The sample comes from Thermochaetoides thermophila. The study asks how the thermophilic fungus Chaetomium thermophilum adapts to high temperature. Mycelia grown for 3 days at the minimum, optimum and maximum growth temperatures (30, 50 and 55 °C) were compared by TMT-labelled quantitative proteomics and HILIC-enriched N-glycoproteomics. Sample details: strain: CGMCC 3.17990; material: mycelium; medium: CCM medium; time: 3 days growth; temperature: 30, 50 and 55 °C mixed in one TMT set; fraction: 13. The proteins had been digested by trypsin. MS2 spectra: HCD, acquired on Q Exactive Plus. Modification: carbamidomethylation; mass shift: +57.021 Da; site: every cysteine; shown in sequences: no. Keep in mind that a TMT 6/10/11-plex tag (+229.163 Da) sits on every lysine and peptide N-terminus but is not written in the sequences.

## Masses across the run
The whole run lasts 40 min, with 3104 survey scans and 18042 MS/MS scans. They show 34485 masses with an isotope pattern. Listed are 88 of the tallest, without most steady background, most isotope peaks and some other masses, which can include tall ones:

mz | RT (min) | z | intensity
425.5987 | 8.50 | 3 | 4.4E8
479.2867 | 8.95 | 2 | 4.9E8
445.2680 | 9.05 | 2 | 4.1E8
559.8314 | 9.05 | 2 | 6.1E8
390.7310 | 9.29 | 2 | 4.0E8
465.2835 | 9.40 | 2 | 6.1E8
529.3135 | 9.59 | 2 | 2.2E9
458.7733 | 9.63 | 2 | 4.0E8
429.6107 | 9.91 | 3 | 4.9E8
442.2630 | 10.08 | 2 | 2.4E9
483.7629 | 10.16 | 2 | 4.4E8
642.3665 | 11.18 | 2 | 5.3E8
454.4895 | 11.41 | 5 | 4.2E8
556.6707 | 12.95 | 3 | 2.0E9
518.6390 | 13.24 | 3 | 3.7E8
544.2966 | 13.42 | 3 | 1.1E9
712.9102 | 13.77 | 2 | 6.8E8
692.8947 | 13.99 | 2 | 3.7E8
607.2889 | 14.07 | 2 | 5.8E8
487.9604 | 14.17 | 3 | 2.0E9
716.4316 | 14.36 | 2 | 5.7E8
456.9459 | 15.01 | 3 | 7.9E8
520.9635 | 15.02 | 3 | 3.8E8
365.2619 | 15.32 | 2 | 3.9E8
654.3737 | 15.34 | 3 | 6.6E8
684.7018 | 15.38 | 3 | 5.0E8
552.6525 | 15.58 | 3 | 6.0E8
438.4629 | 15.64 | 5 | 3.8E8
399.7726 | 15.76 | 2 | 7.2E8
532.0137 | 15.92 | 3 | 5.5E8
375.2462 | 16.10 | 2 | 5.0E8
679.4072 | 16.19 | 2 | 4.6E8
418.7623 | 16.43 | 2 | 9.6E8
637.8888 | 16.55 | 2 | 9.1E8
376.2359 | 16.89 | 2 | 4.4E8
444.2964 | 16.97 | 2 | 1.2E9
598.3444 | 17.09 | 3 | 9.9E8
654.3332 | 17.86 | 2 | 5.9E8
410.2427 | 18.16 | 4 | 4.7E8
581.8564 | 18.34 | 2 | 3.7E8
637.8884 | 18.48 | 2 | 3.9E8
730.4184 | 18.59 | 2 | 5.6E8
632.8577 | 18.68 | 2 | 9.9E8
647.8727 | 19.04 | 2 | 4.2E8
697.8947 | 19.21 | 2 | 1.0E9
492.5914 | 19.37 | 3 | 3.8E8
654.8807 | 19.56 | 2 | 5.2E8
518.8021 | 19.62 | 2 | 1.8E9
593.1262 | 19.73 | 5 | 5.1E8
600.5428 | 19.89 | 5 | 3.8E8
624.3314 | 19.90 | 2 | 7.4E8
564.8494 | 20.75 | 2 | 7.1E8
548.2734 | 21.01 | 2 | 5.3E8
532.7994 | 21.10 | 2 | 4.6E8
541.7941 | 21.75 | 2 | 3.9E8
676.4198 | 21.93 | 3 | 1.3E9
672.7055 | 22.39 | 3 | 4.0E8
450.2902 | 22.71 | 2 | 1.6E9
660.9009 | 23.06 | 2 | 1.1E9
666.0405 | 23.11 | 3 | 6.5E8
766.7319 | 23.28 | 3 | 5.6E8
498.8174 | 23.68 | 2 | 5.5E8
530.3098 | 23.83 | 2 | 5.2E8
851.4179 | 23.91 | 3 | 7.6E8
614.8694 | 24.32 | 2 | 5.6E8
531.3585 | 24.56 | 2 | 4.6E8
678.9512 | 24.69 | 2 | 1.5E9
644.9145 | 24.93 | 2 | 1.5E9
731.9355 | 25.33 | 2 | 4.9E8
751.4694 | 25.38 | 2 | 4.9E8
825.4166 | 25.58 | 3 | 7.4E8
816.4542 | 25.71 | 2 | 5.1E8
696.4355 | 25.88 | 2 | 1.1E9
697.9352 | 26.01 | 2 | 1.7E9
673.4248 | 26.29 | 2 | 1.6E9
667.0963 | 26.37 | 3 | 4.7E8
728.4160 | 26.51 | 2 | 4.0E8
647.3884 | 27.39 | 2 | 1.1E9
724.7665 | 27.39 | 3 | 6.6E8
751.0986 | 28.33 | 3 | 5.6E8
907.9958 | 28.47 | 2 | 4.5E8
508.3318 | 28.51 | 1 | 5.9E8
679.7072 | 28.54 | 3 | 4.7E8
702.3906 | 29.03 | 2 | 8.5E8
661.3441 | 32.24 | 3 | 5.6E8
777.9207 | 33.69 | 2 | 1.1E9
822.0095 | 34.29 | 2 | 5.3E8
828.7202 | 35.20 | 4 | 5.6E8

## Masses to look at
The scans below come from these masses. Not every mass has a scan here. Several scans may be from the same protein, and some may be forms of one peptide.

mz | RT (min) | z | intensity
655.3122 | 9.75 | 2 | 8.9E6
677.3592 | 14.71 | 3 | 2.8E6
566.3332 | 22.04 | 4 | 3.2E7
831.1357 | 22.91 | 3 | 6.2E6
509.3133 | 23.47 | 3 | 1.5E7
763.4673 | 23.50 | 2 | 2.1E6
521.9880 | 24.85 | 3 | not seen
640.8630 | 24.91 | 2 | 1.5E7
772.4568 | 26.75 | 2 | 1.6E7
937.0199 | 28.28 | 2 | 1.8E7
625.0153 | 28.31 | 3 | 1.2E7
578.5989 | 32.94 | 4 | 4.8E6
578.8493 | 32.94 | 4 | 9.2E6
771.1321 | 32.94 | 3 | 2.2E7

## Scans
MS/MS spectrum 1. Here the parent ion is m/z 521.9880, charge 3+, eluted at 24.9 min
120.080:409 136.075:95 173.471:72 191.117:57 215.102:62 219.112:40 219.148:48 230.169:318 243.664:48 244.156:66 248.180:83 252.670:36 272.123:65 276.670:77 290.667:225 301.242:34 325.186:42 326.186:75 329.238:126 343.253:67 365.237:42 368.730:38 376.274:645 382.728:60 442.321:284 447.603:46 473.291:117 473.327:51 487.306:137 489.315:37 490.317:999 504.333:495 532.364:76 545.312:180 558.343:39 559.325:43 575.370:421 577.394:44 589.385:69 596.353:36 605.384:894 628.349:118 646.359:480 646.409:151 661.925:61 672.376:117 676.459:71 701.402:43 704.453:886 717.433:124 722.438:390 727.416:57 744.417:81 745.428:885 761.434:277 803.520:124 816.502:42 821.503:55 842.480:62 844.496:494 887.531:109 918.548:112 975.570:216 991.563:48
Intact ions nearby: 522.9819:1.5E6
Peak labels: 376.27 (y1 +K), 490.32 (y2 +N), 589.39 (y3 +V), 646.41 (y4 +G), 761.43 (y5 +D), 329.24 (b1 +V), 442.32 (b2 +I), 605.38 (b3 +Y), 704.45 (b4 +V), 803.52 (b5 +V), 918.55 (b6 +D), 975.57 (b7 +G), 473.29 (y2-NH3), 301.24 (a1), 577.39 (a3), 676.46 (a4), 215.10 (internal-VD), 272.12 (internal-VDG), 136.08 (immonium Y), 230.17 (intact tag)
Putative peptide: VIYVVDGVNK
Estimated confidence: near certain
Protein: Translation initiation factor eIF-2B alpha subunit-like protein (CTHT_0030610, G0S441, Chaetomium thermophilum)
Looks chimeric with: LSDTVVFAQK (3+), giving 504.33 (y2), 545.31 (b3), 575.37 (y3), 646.36 (b4), 722.44 (y4), 745.43 (b5), 821.50 (y5), 844.50 (b6), 991.56 (b7)

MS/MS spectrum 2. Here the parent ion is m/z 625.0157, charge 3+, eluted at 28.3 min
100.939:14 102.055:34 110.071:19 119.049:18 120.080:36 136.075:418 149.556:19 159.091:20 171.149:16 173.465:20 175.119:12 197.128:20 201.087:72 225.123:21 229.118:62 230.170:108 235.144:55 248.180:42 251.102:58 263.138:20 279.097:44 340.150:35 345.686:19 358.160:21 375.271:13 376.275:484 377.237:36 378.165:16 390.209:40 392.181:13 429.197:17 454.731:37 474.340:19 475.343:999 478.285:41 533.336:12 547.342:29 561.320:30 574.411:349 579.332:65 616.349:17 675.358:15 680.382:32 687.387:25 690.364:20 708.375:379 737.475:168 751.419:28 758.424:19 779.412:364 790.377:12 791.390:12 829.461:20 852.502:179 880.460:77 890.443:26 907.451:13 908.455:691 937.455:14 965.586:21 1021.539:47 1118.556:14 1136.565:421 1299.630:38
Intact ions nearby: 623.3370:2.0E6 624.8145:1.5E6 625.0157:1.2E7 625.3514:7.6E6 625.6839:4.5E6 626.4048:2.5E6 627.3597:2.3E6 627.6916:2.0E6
Peak labels: 376.28 (y1 +K), 475.34 (y2 +V), 574.41 (y3 +V), 737.48 (y4 +Y), 852.50 (y5 +D), 965.59 (y6 +I), 377.24 (b1 +F), 478.29 (b2 +T), 579.33 (b3 +T), 708.38 (b4 +E), 779.41 (b5 +A), 908.46 (b6 +E), 1021.54 (b7 +I), 1136.57 (b8 +D), 1299.63 (b9 +Y), 561.32 (b3-H2O), 690.36 (b4-H2O), 890.44 (b6-H2O), 1118.56 (b8-H2O), 680.38 (a4), 751.42 (a5), 880.46 (a6), 201.09 (internal-EA), 229.12 (internal-ID), 235.14 (internal-YV-CO), 251.10 (internal-DY-CO), 263.14 (internal-YV), 279.10 (internal-DY), 340.15 (internal-EID-H2O), 358.16 (internal-EID), 378.17 (internal-DYV), 392.18 (internal-IDY), 429.20 (internal-AEID), 102.06 (immonium E), 120.08 (immonium F), 136.08 (immonium Y), 230.17 (intact tag)
Putative peptide: FTTEAEIDYVVK
Estimated confidence: near certain
Protein: cysteine desulfurase (CTHT_0051230, G0SDB9, Chaetomium thermophilum)

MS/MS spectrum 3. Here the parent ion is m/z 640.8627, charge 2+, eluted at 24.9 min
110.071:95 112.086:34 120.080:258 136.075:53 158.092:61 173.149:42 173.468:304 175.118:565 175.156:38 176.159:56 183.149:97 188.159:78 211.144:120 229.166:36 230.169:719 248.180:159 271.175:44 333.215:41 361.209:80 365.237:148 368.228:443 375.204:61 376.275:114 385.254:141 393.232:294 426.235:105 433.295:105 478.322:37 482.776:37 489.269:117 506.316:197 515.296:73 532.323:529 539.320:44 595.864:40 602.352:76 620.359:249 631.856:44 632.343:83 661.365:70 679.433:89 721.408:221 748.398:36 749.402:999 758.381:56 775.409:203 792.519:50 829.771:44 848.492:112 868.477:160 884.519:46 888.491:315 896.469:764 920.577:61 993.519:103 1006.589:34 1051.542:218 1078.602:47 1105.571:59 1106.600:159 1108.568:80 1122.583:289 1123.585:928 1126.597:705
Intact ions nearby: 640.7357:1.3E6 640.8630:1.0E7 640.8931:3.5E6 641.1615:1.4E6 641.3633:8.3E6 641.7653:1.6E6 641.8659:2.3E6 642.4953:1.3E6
Peak labels: 175.12 (y1 +R), 385.25 (y3 +PI), 532.32 (y4 +F), 661.37 (y5 +E), 775.41 (y6 +N), 888.49 (y7 +I), 393.23 (b1 +Y), 506.32 (b2 +I), 620.36 (b3 +N), 749.40 (b4 +E), 896.47 (b5 +F), 993.52 (b6 +P), 1106.60 (b7 +I), 158.09 (y1-NH3), 271.18 (y2-NH3), 368.23 (y3-NH3), 515.30 (y4-NH3), 758.38 (y6-NH3), 602.35 (b3-H2O), 365.24 (a1), 478.32 (a2), 721.41 (a4), 868.48 (a5), 631.86 (precursor-H2O 2+), 632.34 (precursor-NH3 2+), 183.15 (internal-PI-CO), 211.14 (internal-PI), 112.09 (immonium R-NH3), 120.08 (immonium F), 136.08 (immonium Y), 230.17 (intact tag)
Putative peptide: YINEFPIR
Estimated confidence: near certain
Protein: Zn(2)-C6 fungal-type domain-containing protein (CTHT_0050850, G0SD53, Chaetomium thermophilum)

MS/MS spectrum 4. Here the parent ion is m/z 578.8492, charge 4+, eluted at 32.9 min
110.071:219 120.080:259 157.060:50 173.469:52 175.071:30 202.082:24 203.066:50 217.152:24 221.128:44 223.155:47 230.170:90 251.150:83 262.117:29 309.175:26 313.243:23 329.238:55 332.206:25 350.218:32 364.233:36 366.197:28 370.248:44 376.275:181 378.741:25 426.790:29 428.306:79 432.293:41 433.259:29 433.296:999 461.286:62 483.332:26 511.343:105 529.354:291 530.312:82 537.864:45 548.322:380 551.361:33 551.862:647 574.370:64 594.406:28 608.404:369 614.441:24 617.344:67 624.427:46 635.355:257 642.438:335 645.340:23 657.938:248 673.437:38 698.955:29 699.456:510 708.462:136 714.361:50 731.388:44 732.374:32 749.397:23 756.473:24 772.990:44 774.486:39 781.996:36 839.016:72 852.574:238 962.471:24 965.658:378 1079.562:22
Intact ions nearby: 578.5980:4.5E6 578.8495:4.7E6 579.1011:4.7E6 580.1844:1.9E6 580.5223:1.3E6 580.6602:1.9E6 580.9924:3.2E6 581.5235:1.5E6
Peak labels: 376.28 (y1 +K), 433.30 (y2 +G), 217.15 (y2 2+), 548.32 (y3 +D), 635.36 (y4 +S), 749.40 (y5 +N), 329.24 (b1 +V), 428.31 (b2 +V), 529.35 (b3 +T), 642.44 (b4 +L), 852.57 (b6 +PI), 965.66 (b7 +I), 551.86 (b8 2+ +H), 608.40 (b9 2+ +I), 657.94 (b10 2+ +V), 708.46 (b11 2+ +T), 782.00 (b12 2+ +F), 839.02 (b13 2+ +N), 530.31 (y3-H2O), 617.34 (y4-H2O), 309.18 (y4-H2O 2+), 731.39 (y5-H2O), 732.37 (y5-NH3), 366.20 (y5-H2O 2+), 1079.56 (y8-NH3), 511.34 (b3-H2O), 624.43 (b4-H2O), 699.46 (b11-H2O 2+), 772.99 (b12-H2O 2+), 614.44 (a4), 175.07 (internal-SD-CO), 202.08 (internal-NS), 203.07 (internal-SD), 223.16 (internal-IH-CO), 251.15 (internal-IH), 262.12 (internal-FN), 350.22 (internal-HIV), 364.23 (internal-IIH), 461.29 (internal-PIIH), 574.37 (internal-PIIHI), 673.44 (internal-PIIHIV), 110.07 (immonium H), 120.08 (immonium F), 230.17 (intact tag)
Putative peptide: VVTLPIIHIVTFNSDGK via the M+1 peak
Estimated confidence: near certain
Protein: Uncharacterized protein (CTHT_0054070, G0SBM1, Chaetomium thermophilum)

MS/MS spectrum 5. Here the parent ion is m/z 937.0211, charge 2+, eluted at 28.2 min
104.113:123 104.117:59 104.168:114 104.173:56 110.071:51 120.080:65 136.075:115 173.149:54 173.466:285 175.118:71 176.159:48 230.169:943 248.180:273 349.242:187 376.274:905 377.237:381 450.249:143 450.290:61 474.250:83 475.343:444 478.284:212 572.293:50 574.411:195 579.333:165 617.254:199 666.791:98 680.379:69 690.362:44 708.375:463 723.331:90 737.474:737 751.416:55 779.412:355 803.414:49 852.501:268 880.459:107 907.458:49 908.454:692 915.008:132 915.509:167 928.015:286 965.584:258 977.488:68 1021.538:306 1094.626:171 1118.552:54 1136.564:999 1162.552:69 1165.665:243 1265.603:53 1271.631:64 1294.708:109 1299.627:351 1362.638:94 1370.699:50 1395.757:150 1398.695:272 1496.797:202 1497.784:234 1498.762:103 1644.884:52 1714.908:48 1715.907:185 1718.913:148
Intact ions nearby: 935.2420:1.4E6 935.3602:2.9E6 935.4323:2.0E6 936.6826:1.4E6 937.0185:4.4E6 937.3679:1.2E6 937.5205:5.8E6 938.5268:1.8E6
Same neutral mass as scan 2, at another charge and at about the same time. Recurring here: scan 2's b8, b9, y1, y2, y3, y4, y5 and y6.
Peak labels: 376.27 (y1 +K), 475.34 (y2 +V), 574.41 (y3 +V), 737.47 (y4 +Y), 852.50 (y5 +D), 965.58 (y6 +I), 1094.63 (y7 +E), 1165.67 (y8 +A), 1294.71 (y9 +E), 1395.76 (y10 +T), 1496.80 (y11 +T), 377.24 (b1 +F), 478.28 (b2 +T), 579.33 (b3 +T), 708.38 (b4 +E), 779.41 (b5 +A), 908.45 (b6 +E), 1021.54 (b7 +I), 1136.56 (b8 +D), 1299.63 (b9 +Y), 1398.70 (b10 +V), 690.36 (b4-H2O), 1118.55 (b8-H2O), 349.24 (a1), 450.29 (a2), 680.38 (a4), 751.42 (a5), 880.46 (a6), 1271.63 (a9), 1370.70 (a10), 928.02 (precursor-H2O 2+), 120.08 (immonium F), 136.08 (immonium Y), 230.17 (intact tag)
Putative peptide: FTTEAEIDYVVK
Estimated confidence: near certain
Protein: cysteine desulfurase (CTHT_0051230, G0SDB9, Chaetomium thermophilum)

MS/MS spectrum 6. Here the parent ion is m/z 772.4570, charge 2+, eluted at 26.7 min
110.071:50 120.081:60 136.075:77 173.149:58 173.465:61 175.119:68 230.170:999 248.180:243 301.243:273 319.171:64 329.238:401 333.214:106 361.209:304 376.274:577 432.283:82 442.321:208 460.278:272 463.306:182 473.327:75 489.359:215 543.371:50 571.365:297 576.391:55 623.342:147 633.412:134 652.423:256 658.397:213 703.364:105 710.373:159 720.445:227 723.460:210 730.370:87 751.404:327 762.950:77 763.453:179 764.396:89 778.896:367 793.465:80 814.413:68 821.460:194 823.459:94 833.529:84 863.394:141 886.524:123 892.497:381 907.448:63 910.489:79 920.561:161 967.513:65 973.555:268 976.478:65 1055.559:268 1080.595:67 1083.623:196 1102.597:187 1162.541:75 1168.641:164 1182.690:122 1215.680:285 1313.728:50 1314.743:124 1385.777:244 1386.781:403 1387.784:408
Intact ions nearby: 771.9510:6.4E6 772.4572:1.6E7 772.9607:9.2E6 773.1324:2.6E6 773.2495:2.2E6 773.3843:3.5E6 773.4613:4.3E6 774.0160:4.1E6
Peak labels: 376.27 (y1 +K), 489.36 (y2 +I), 652.42 (y3 +Y), 723.46 (y4 +A), 886.52 (y5 +Y), 973.56 (y6 +S), 1102.60 (y7 +E), 1215.68 (y8 +L), 329.24 (b1 +V), 442.32 (b2 +L), 571.37 (b3 +E), 658.40 (b4 +S), 821.46 (b5 +Y), 892.50 (b6 +A), 1055.56 (b7 +Y), 1168.64 (b8 +I), 301.24 (a1), 543.37 (a3), 793.47 (a5), 763.45 (precursor-H2O 2+), 136.08 (immonium Y), 230.17 (intact tag)
Putative peptide: VLESYAYIK
Estimated confidence: near certain
Protein: Zn(2)-C6 fungal-type domain-containing protein (CTHT_0050850, G0SD53, Chaetomium thermophilum)

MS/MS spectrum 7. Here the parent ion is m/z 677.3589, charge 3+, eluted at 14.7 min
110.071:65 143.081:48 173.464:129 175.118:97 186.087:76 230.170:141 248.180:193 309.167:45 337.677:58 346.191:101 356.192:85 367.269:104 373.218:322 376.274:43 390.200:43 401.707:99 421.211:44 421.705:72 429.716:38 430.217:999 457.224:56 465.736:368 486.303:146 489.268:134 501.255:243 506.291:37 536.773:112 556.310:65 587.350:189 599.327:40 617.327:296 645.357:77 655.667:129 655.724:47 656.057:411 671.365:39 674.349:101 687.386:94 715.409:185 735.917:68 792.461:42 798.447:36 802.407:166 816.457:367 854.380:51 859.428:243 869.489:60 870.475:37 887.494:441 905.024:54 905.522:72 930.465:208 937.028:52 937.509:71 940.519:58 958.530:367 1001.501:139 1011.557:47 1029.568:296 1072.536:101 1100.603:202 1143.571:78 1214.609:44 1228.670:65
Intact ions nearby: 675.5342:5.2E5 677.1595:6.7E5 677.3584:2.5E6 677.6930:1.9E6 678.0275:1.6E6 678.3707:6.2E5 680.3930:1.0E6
Peak labels: 175.12 (y1 +R), 373.22 (y3 +PT), 486.30 (y4 +L), 587.35 (y5 +T), 715.41 (y6 +Q), 816.46 (y7 +T), 887.49 (y8 +A), 958.53 (y9 +A), 1029.57 (y10 +A), 1100.60 (y11 +A), 1228.67 (y13 +GA), 390.20 (b1 +C), 489.27 (b2 +V), 617.33 (b3 +Q), 674.35 (b4 +G), 802.41 (b5 +Q), 859.43 (b6 +G), 930.47 (b7 +A), 1001.50 (b8 +A), 1072.54 (b9 +A), 1143.57 (b10 +A), 1214.61 (b11 +A), 356.19 (y3-NH3), 798.45 (y7-H2O), 869.49 (y8-H2O), 940.52 (y9-H2O), 1011.56 (y10-H2O), 143.08 (internal-AA), 186.09 (internal-QG), 230.17 (intact tag)
Putative peptide: CVQGQGAAAAATQTLPTR
Estimated confidence: near certain
Protein: Uncharacterized protein (CTHT_0054070, G0SBM1, Chaetomium thermophilum)

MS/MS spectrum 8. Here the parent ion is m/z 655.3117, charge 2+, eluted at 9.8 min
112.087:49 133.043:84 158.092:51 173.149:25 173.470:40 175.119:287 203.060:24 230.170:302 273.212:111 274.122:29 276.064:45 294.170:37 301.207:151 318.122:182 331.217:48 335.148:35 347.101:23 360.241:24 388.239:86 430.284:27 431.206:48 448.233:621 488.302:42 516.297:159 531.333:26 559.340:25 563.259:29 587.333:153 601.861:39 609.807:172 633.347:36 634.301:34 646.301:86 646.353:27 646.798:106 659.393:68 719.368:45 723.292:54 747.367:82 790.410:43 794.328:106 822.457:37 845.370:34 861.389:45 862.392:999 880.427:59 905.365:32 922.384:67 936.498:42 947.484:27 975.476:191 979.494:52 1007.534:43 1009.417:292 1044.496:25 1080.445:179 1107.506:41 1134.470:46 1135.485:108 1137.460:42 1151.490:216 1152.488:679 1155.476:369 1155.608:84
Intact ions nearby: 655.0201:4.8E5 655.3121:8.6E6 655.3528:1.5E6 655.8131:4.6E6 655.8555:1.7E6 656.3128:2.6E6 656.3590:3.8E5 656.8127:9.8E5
Peak labels: 175.12 (y1 +R), 335.15 (y2 +C), 448.23 (y3 +L), 563.26 (y4 +D), 723.29 (y5 +C), 794.33 (y6 +A), 922.38 (y7 +Q), 1009.42 (y8 +S), 301.21 (b1 +A), 388.24 (b2 +S), 516.30 (b3 +Q), 587.33 (b4 +A), 747.37 (b5 +C), 862.39 (b6 +D), 975.48 (b7 +L), 158.09 (y1-NH3), 318.12 (y2-NH3), 431.21 (y3-NH3), 905.37 (y7-NH3), 845.37 (b6-NH3), 273.21 (a1), 360.24 (a2), 488.30 (a3), 559.34 (a4), 719.37 (a5), 947.48 (a7), 646.30 (precursor-H2O 2+), 646.80 (precursor-NH3 2+), 274.12 (internal-LC), 276.06 (internal-CD), 347.10 (internal-ACD), 112.09 (immonium R-NH3), 133.04 (immonium C(cam)), 230.17 (intact tag)
Putative peptide: ASQACDLCR
Estimated confidence: near certain
Protein: Zn(2)-C6 fungal-type domain-containing protein (CTHT_0050850, G0SD53, Chaetomium thermophilum)

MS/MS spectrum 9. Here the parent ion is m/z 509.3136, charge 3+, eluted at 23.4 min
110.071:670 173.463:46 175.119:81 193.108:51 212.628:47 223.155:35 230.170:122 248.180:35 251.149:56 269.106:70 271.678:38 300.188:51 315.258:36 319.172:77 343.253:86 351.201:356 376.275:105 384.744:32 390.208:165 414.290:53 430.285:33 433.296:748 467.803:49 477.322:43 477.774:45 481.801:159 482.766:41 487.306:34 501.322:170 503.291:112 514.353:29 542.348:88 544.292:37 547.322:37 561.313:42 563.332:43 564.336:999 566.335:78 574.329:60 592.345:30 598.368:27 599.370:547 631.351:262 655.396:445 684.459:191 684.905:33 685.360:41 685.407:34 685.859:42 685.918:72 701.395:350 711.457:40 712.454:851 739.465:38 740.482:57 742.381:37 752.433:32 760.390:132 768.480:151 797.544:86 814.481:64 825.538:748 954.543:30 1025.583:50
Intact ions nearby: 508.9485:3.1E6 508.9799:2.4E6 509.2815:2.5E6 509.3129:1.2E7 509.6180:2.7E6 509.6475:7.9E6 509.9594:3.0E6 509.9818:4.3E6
Peak labels: 376.28 (y1 +K), 433.30 (y2 +G), 564.34 (y3 +M), 701.40 (y4 +H), 351.20 (y4 2+), 814.48 (y5 +L), 592.35 (y9 2+), 343.25 (b1 +I), 414.29 (b2 +A), 542.35 (b3 +Q), 599.37 (b4 +G), 712.45 (b5 +L), 825.54 (b6 +L), 481.80 (b7 2+ +H), 547.32 (b8 2+ +M), 315.26 (a1), 514.35 (a3), 684.46 (a5), 797.54 (a6), 223.16 (internal-LH-CO), 251.15 (internal-LH), 269.11 (internal-HM), 110.07 (immonium H), 230.17 (intact tag)
Putative peptide: IAQGLLHMGK
Estimated confidence: near certain
Protein: 26S proteasome regulatory subunit RPN1 (CTHT_0033320, G0S5K9, Chaetomium thermophilum)

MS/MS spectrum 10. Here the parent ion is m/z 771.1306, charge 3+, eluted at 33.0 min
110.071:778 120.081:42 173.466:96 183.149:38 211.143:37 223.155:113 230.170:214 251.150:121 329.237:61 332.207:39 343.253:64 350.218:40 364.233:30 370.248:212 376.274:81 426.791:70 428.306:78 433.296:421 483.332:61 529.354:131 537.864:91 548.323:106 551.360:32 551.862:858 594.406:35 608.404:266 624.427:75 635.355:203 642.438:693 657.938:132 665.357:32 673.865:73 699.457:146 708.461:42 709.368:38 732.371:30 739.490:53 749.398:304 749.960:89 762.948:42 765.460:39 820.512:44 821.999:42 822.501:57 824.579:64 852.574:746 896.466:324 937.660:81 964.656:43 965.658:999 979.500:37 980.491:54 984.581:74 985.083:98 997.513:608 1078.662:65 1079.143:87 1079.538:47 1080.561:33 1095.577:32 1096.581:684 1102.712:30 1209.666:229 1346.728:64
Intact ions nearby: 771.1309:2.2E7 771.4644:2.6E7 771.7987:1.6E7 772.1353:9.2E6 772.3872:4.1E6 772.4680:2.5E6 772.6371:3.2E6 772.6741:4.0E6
Peak labels: 376.27 (y1 +K), 433.30 (y2 +G), 548.32 (y3 +D), 635.36 (y4 +S), 749.40 (y5 +N), 896.47 (y6 +F), 997.51 (y7 +T), 1096.58 (y8 +V), 1209.67 (y9 +I), 1346.73 (y10 +H), 673.87 (y10 2+), 329.24 (b1 +V), 428.31 (b2 +V), 529.35 (b3 +T), 642.44 (b4 +L), 739.49 (b5 +P), 852.57 (b6 +I), 965.66 (b7 +I), 1102.71 (b8 +H), 551.86 (b8 2+), 608.40 (b9 2+ +I), 657.94 (b10 2+ +V), 708.46 (b11 2+ +T), 732.37 (y5-NH3), 979.50 (y7-H2O), 980.49 (y7-NH3), 665.36 (y10-NH3 2+), 624.43 (b4-H2O), 699.46 (b11-H2O 2+), 824.58 (a6), 937.66 (a7), 765.46 (precursor-NH3 3+), 183.15 (internal-LP-CO), 211.14 (internal-LP), 223.16 (internal-IH-CO), 251.15 (internal-IH), 350.22 (internal-HIV), 364.23 (internal-IIH), 110.07 (immonium H), 120.08 (immonium F), 230.17 (intact tag)
Putative peptide: VVTLPIIHIVTFNSDGK
Estimated confidence: near certain
Protein: Uncharacterized protein (CTHT_0054070, G0SBM1, Chaetomium thermophilum)

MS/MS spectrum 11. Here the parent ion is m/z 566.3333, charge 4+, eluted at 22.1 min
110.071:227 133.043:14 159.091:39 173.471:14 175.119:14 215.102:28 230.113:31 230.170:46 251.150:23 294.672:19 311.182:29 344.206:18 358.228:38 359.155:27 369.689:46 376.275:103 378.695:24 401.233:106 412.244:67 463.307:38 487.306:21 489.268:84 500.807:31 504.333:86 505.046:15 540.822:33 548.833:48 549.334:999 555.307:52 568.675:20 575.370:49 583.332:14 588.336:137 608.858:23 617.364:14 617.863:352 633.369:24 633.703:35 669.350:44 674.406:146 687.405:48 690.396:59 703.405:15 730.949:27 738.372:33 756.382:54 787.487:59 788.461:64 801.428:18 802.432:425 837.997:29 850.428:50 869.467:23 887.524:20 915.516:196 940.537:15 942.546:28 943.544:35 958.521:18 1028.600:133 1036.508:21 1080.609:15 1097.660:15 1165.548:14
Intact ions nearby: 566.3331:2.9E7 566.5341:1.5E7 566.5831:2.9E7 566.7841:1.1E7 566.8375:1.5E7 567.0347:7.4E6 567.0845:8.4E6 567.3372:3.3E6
Peak labels: 376.28 (y1 +K), 463.31 (y2 +S), 787.49 (y5 +PNI), 500.81 (y7 2+ +GR), 1097.66 (y8 +P), 549.33 (y8 2+), 617.86 (y9 2+ +H), 412.24 (y9 3+), 674.41 (y10 2+ +L), 730.95 (y11 2+ +I), 788.46 (y12 2+ +D), 838.00 (y13 2+ +V), 887.52 (y14 2+ +V), 358.23 (b1 +Q), 489.27 (b2 +M), 588.34 (b3 +V), 687.41 (b4 +V), 802.43 (b5 +D), 915.52 (b6 +I), 1028.60 (b7 +L), 583.33 (b8 2+ +H), 540.82 (y8-NH3 2+), 608.86 (y9-H2O 2+), 215.10 (internal-VD), 251.15 (internal-LH), 311.18 (internal-PGR), 110.07 (immonium H), 230.17 (intact tag)
Putative peptide: QMVVDILHPGRPNISK
Estimated confidence: near certain
Protein: Small ribosomal subunit protein eS24 (CTHT_0041970.2, P0CU28, Chaetomium thermophilum)

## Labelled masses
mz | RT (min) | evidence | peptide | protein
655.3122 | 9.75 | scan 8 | ASQACDLCR | Zn(2)-C6 fungal-type domain-containing protein (G0SD53)
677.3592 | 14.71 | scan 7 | CVQGQGAAAAATQTLPTR | Uncharacterized protein (G0SBM1)
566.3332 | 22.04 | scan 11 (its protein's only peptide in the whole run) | QMVVDILHPGRPNISK | CTHT_0041970.2 (rests on one peptide)
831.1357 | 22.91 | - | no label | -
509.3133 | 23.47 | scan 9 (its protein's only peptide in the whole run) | IAQGLLHMGK | 26S proteasome regulatory subunit RPN1 (G0S5K9) (rests on one peptide)
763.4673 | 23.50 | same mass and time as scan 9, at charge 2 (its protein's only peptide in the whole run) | IAQGLLHMGK | 26S proteasome regulatory subunit RPN1 (G0S5K9) (rests on one peptide)
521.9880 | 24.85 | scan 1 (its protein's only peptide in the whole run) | VIYVVDGVNK | Translation initiation factor eIF-2B alpha subunit-like protein (G0S441) (rests on one peptide)
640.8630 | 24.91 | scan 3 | YINEFPIR | Zn(2)-C6 fungal-type domain-containing protein (G0SD53)
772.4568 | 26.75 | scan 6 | VLESYAYIK | Zn(2)-C6 fungal-type domain-containing protein (G0SD53)
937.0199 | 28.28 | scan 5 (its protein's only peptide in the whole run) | FTTEAEIDYVVK | cysteine desulfurase (G0SDB9) (rests on one peptide)
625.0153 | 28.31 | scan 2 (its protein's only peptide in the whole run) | FTTEAEIDYVVK | cysteine desulfurase (G0SDB9) (rests on one peptide)
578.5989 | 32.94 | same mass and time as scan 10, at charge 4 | VVTLPIIHIVTFNSDGK | Uncharacterized protein (G0SBM1)
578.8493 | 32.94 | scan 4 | VVTLPIIHIVTFNSDGK via the M+1 peak | Uncharacterized protein (G0SBM1)
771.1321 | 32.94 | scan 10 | VVTLPIIHIVTFNSDGK | Uncharacterized protein (G0SBM1)

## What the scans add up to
- Scans 3, 6 and 8: 3 peptides of Zn(2)-C6 fungal-type domain-containing protein (CTHT_0050850, G0SD53, Chaetomium thermophilum). These scans cover residues 215-223, 400-407 and 721-729 of its 1236 residues.
- Scans 4, 7 and 10: 2 peptides of Uncharacterized protein (CTHT_0054070, G0SBM1, Chaetomium thermophilum). These scans cover residues 98-114 and 156-173 of its 582 residues.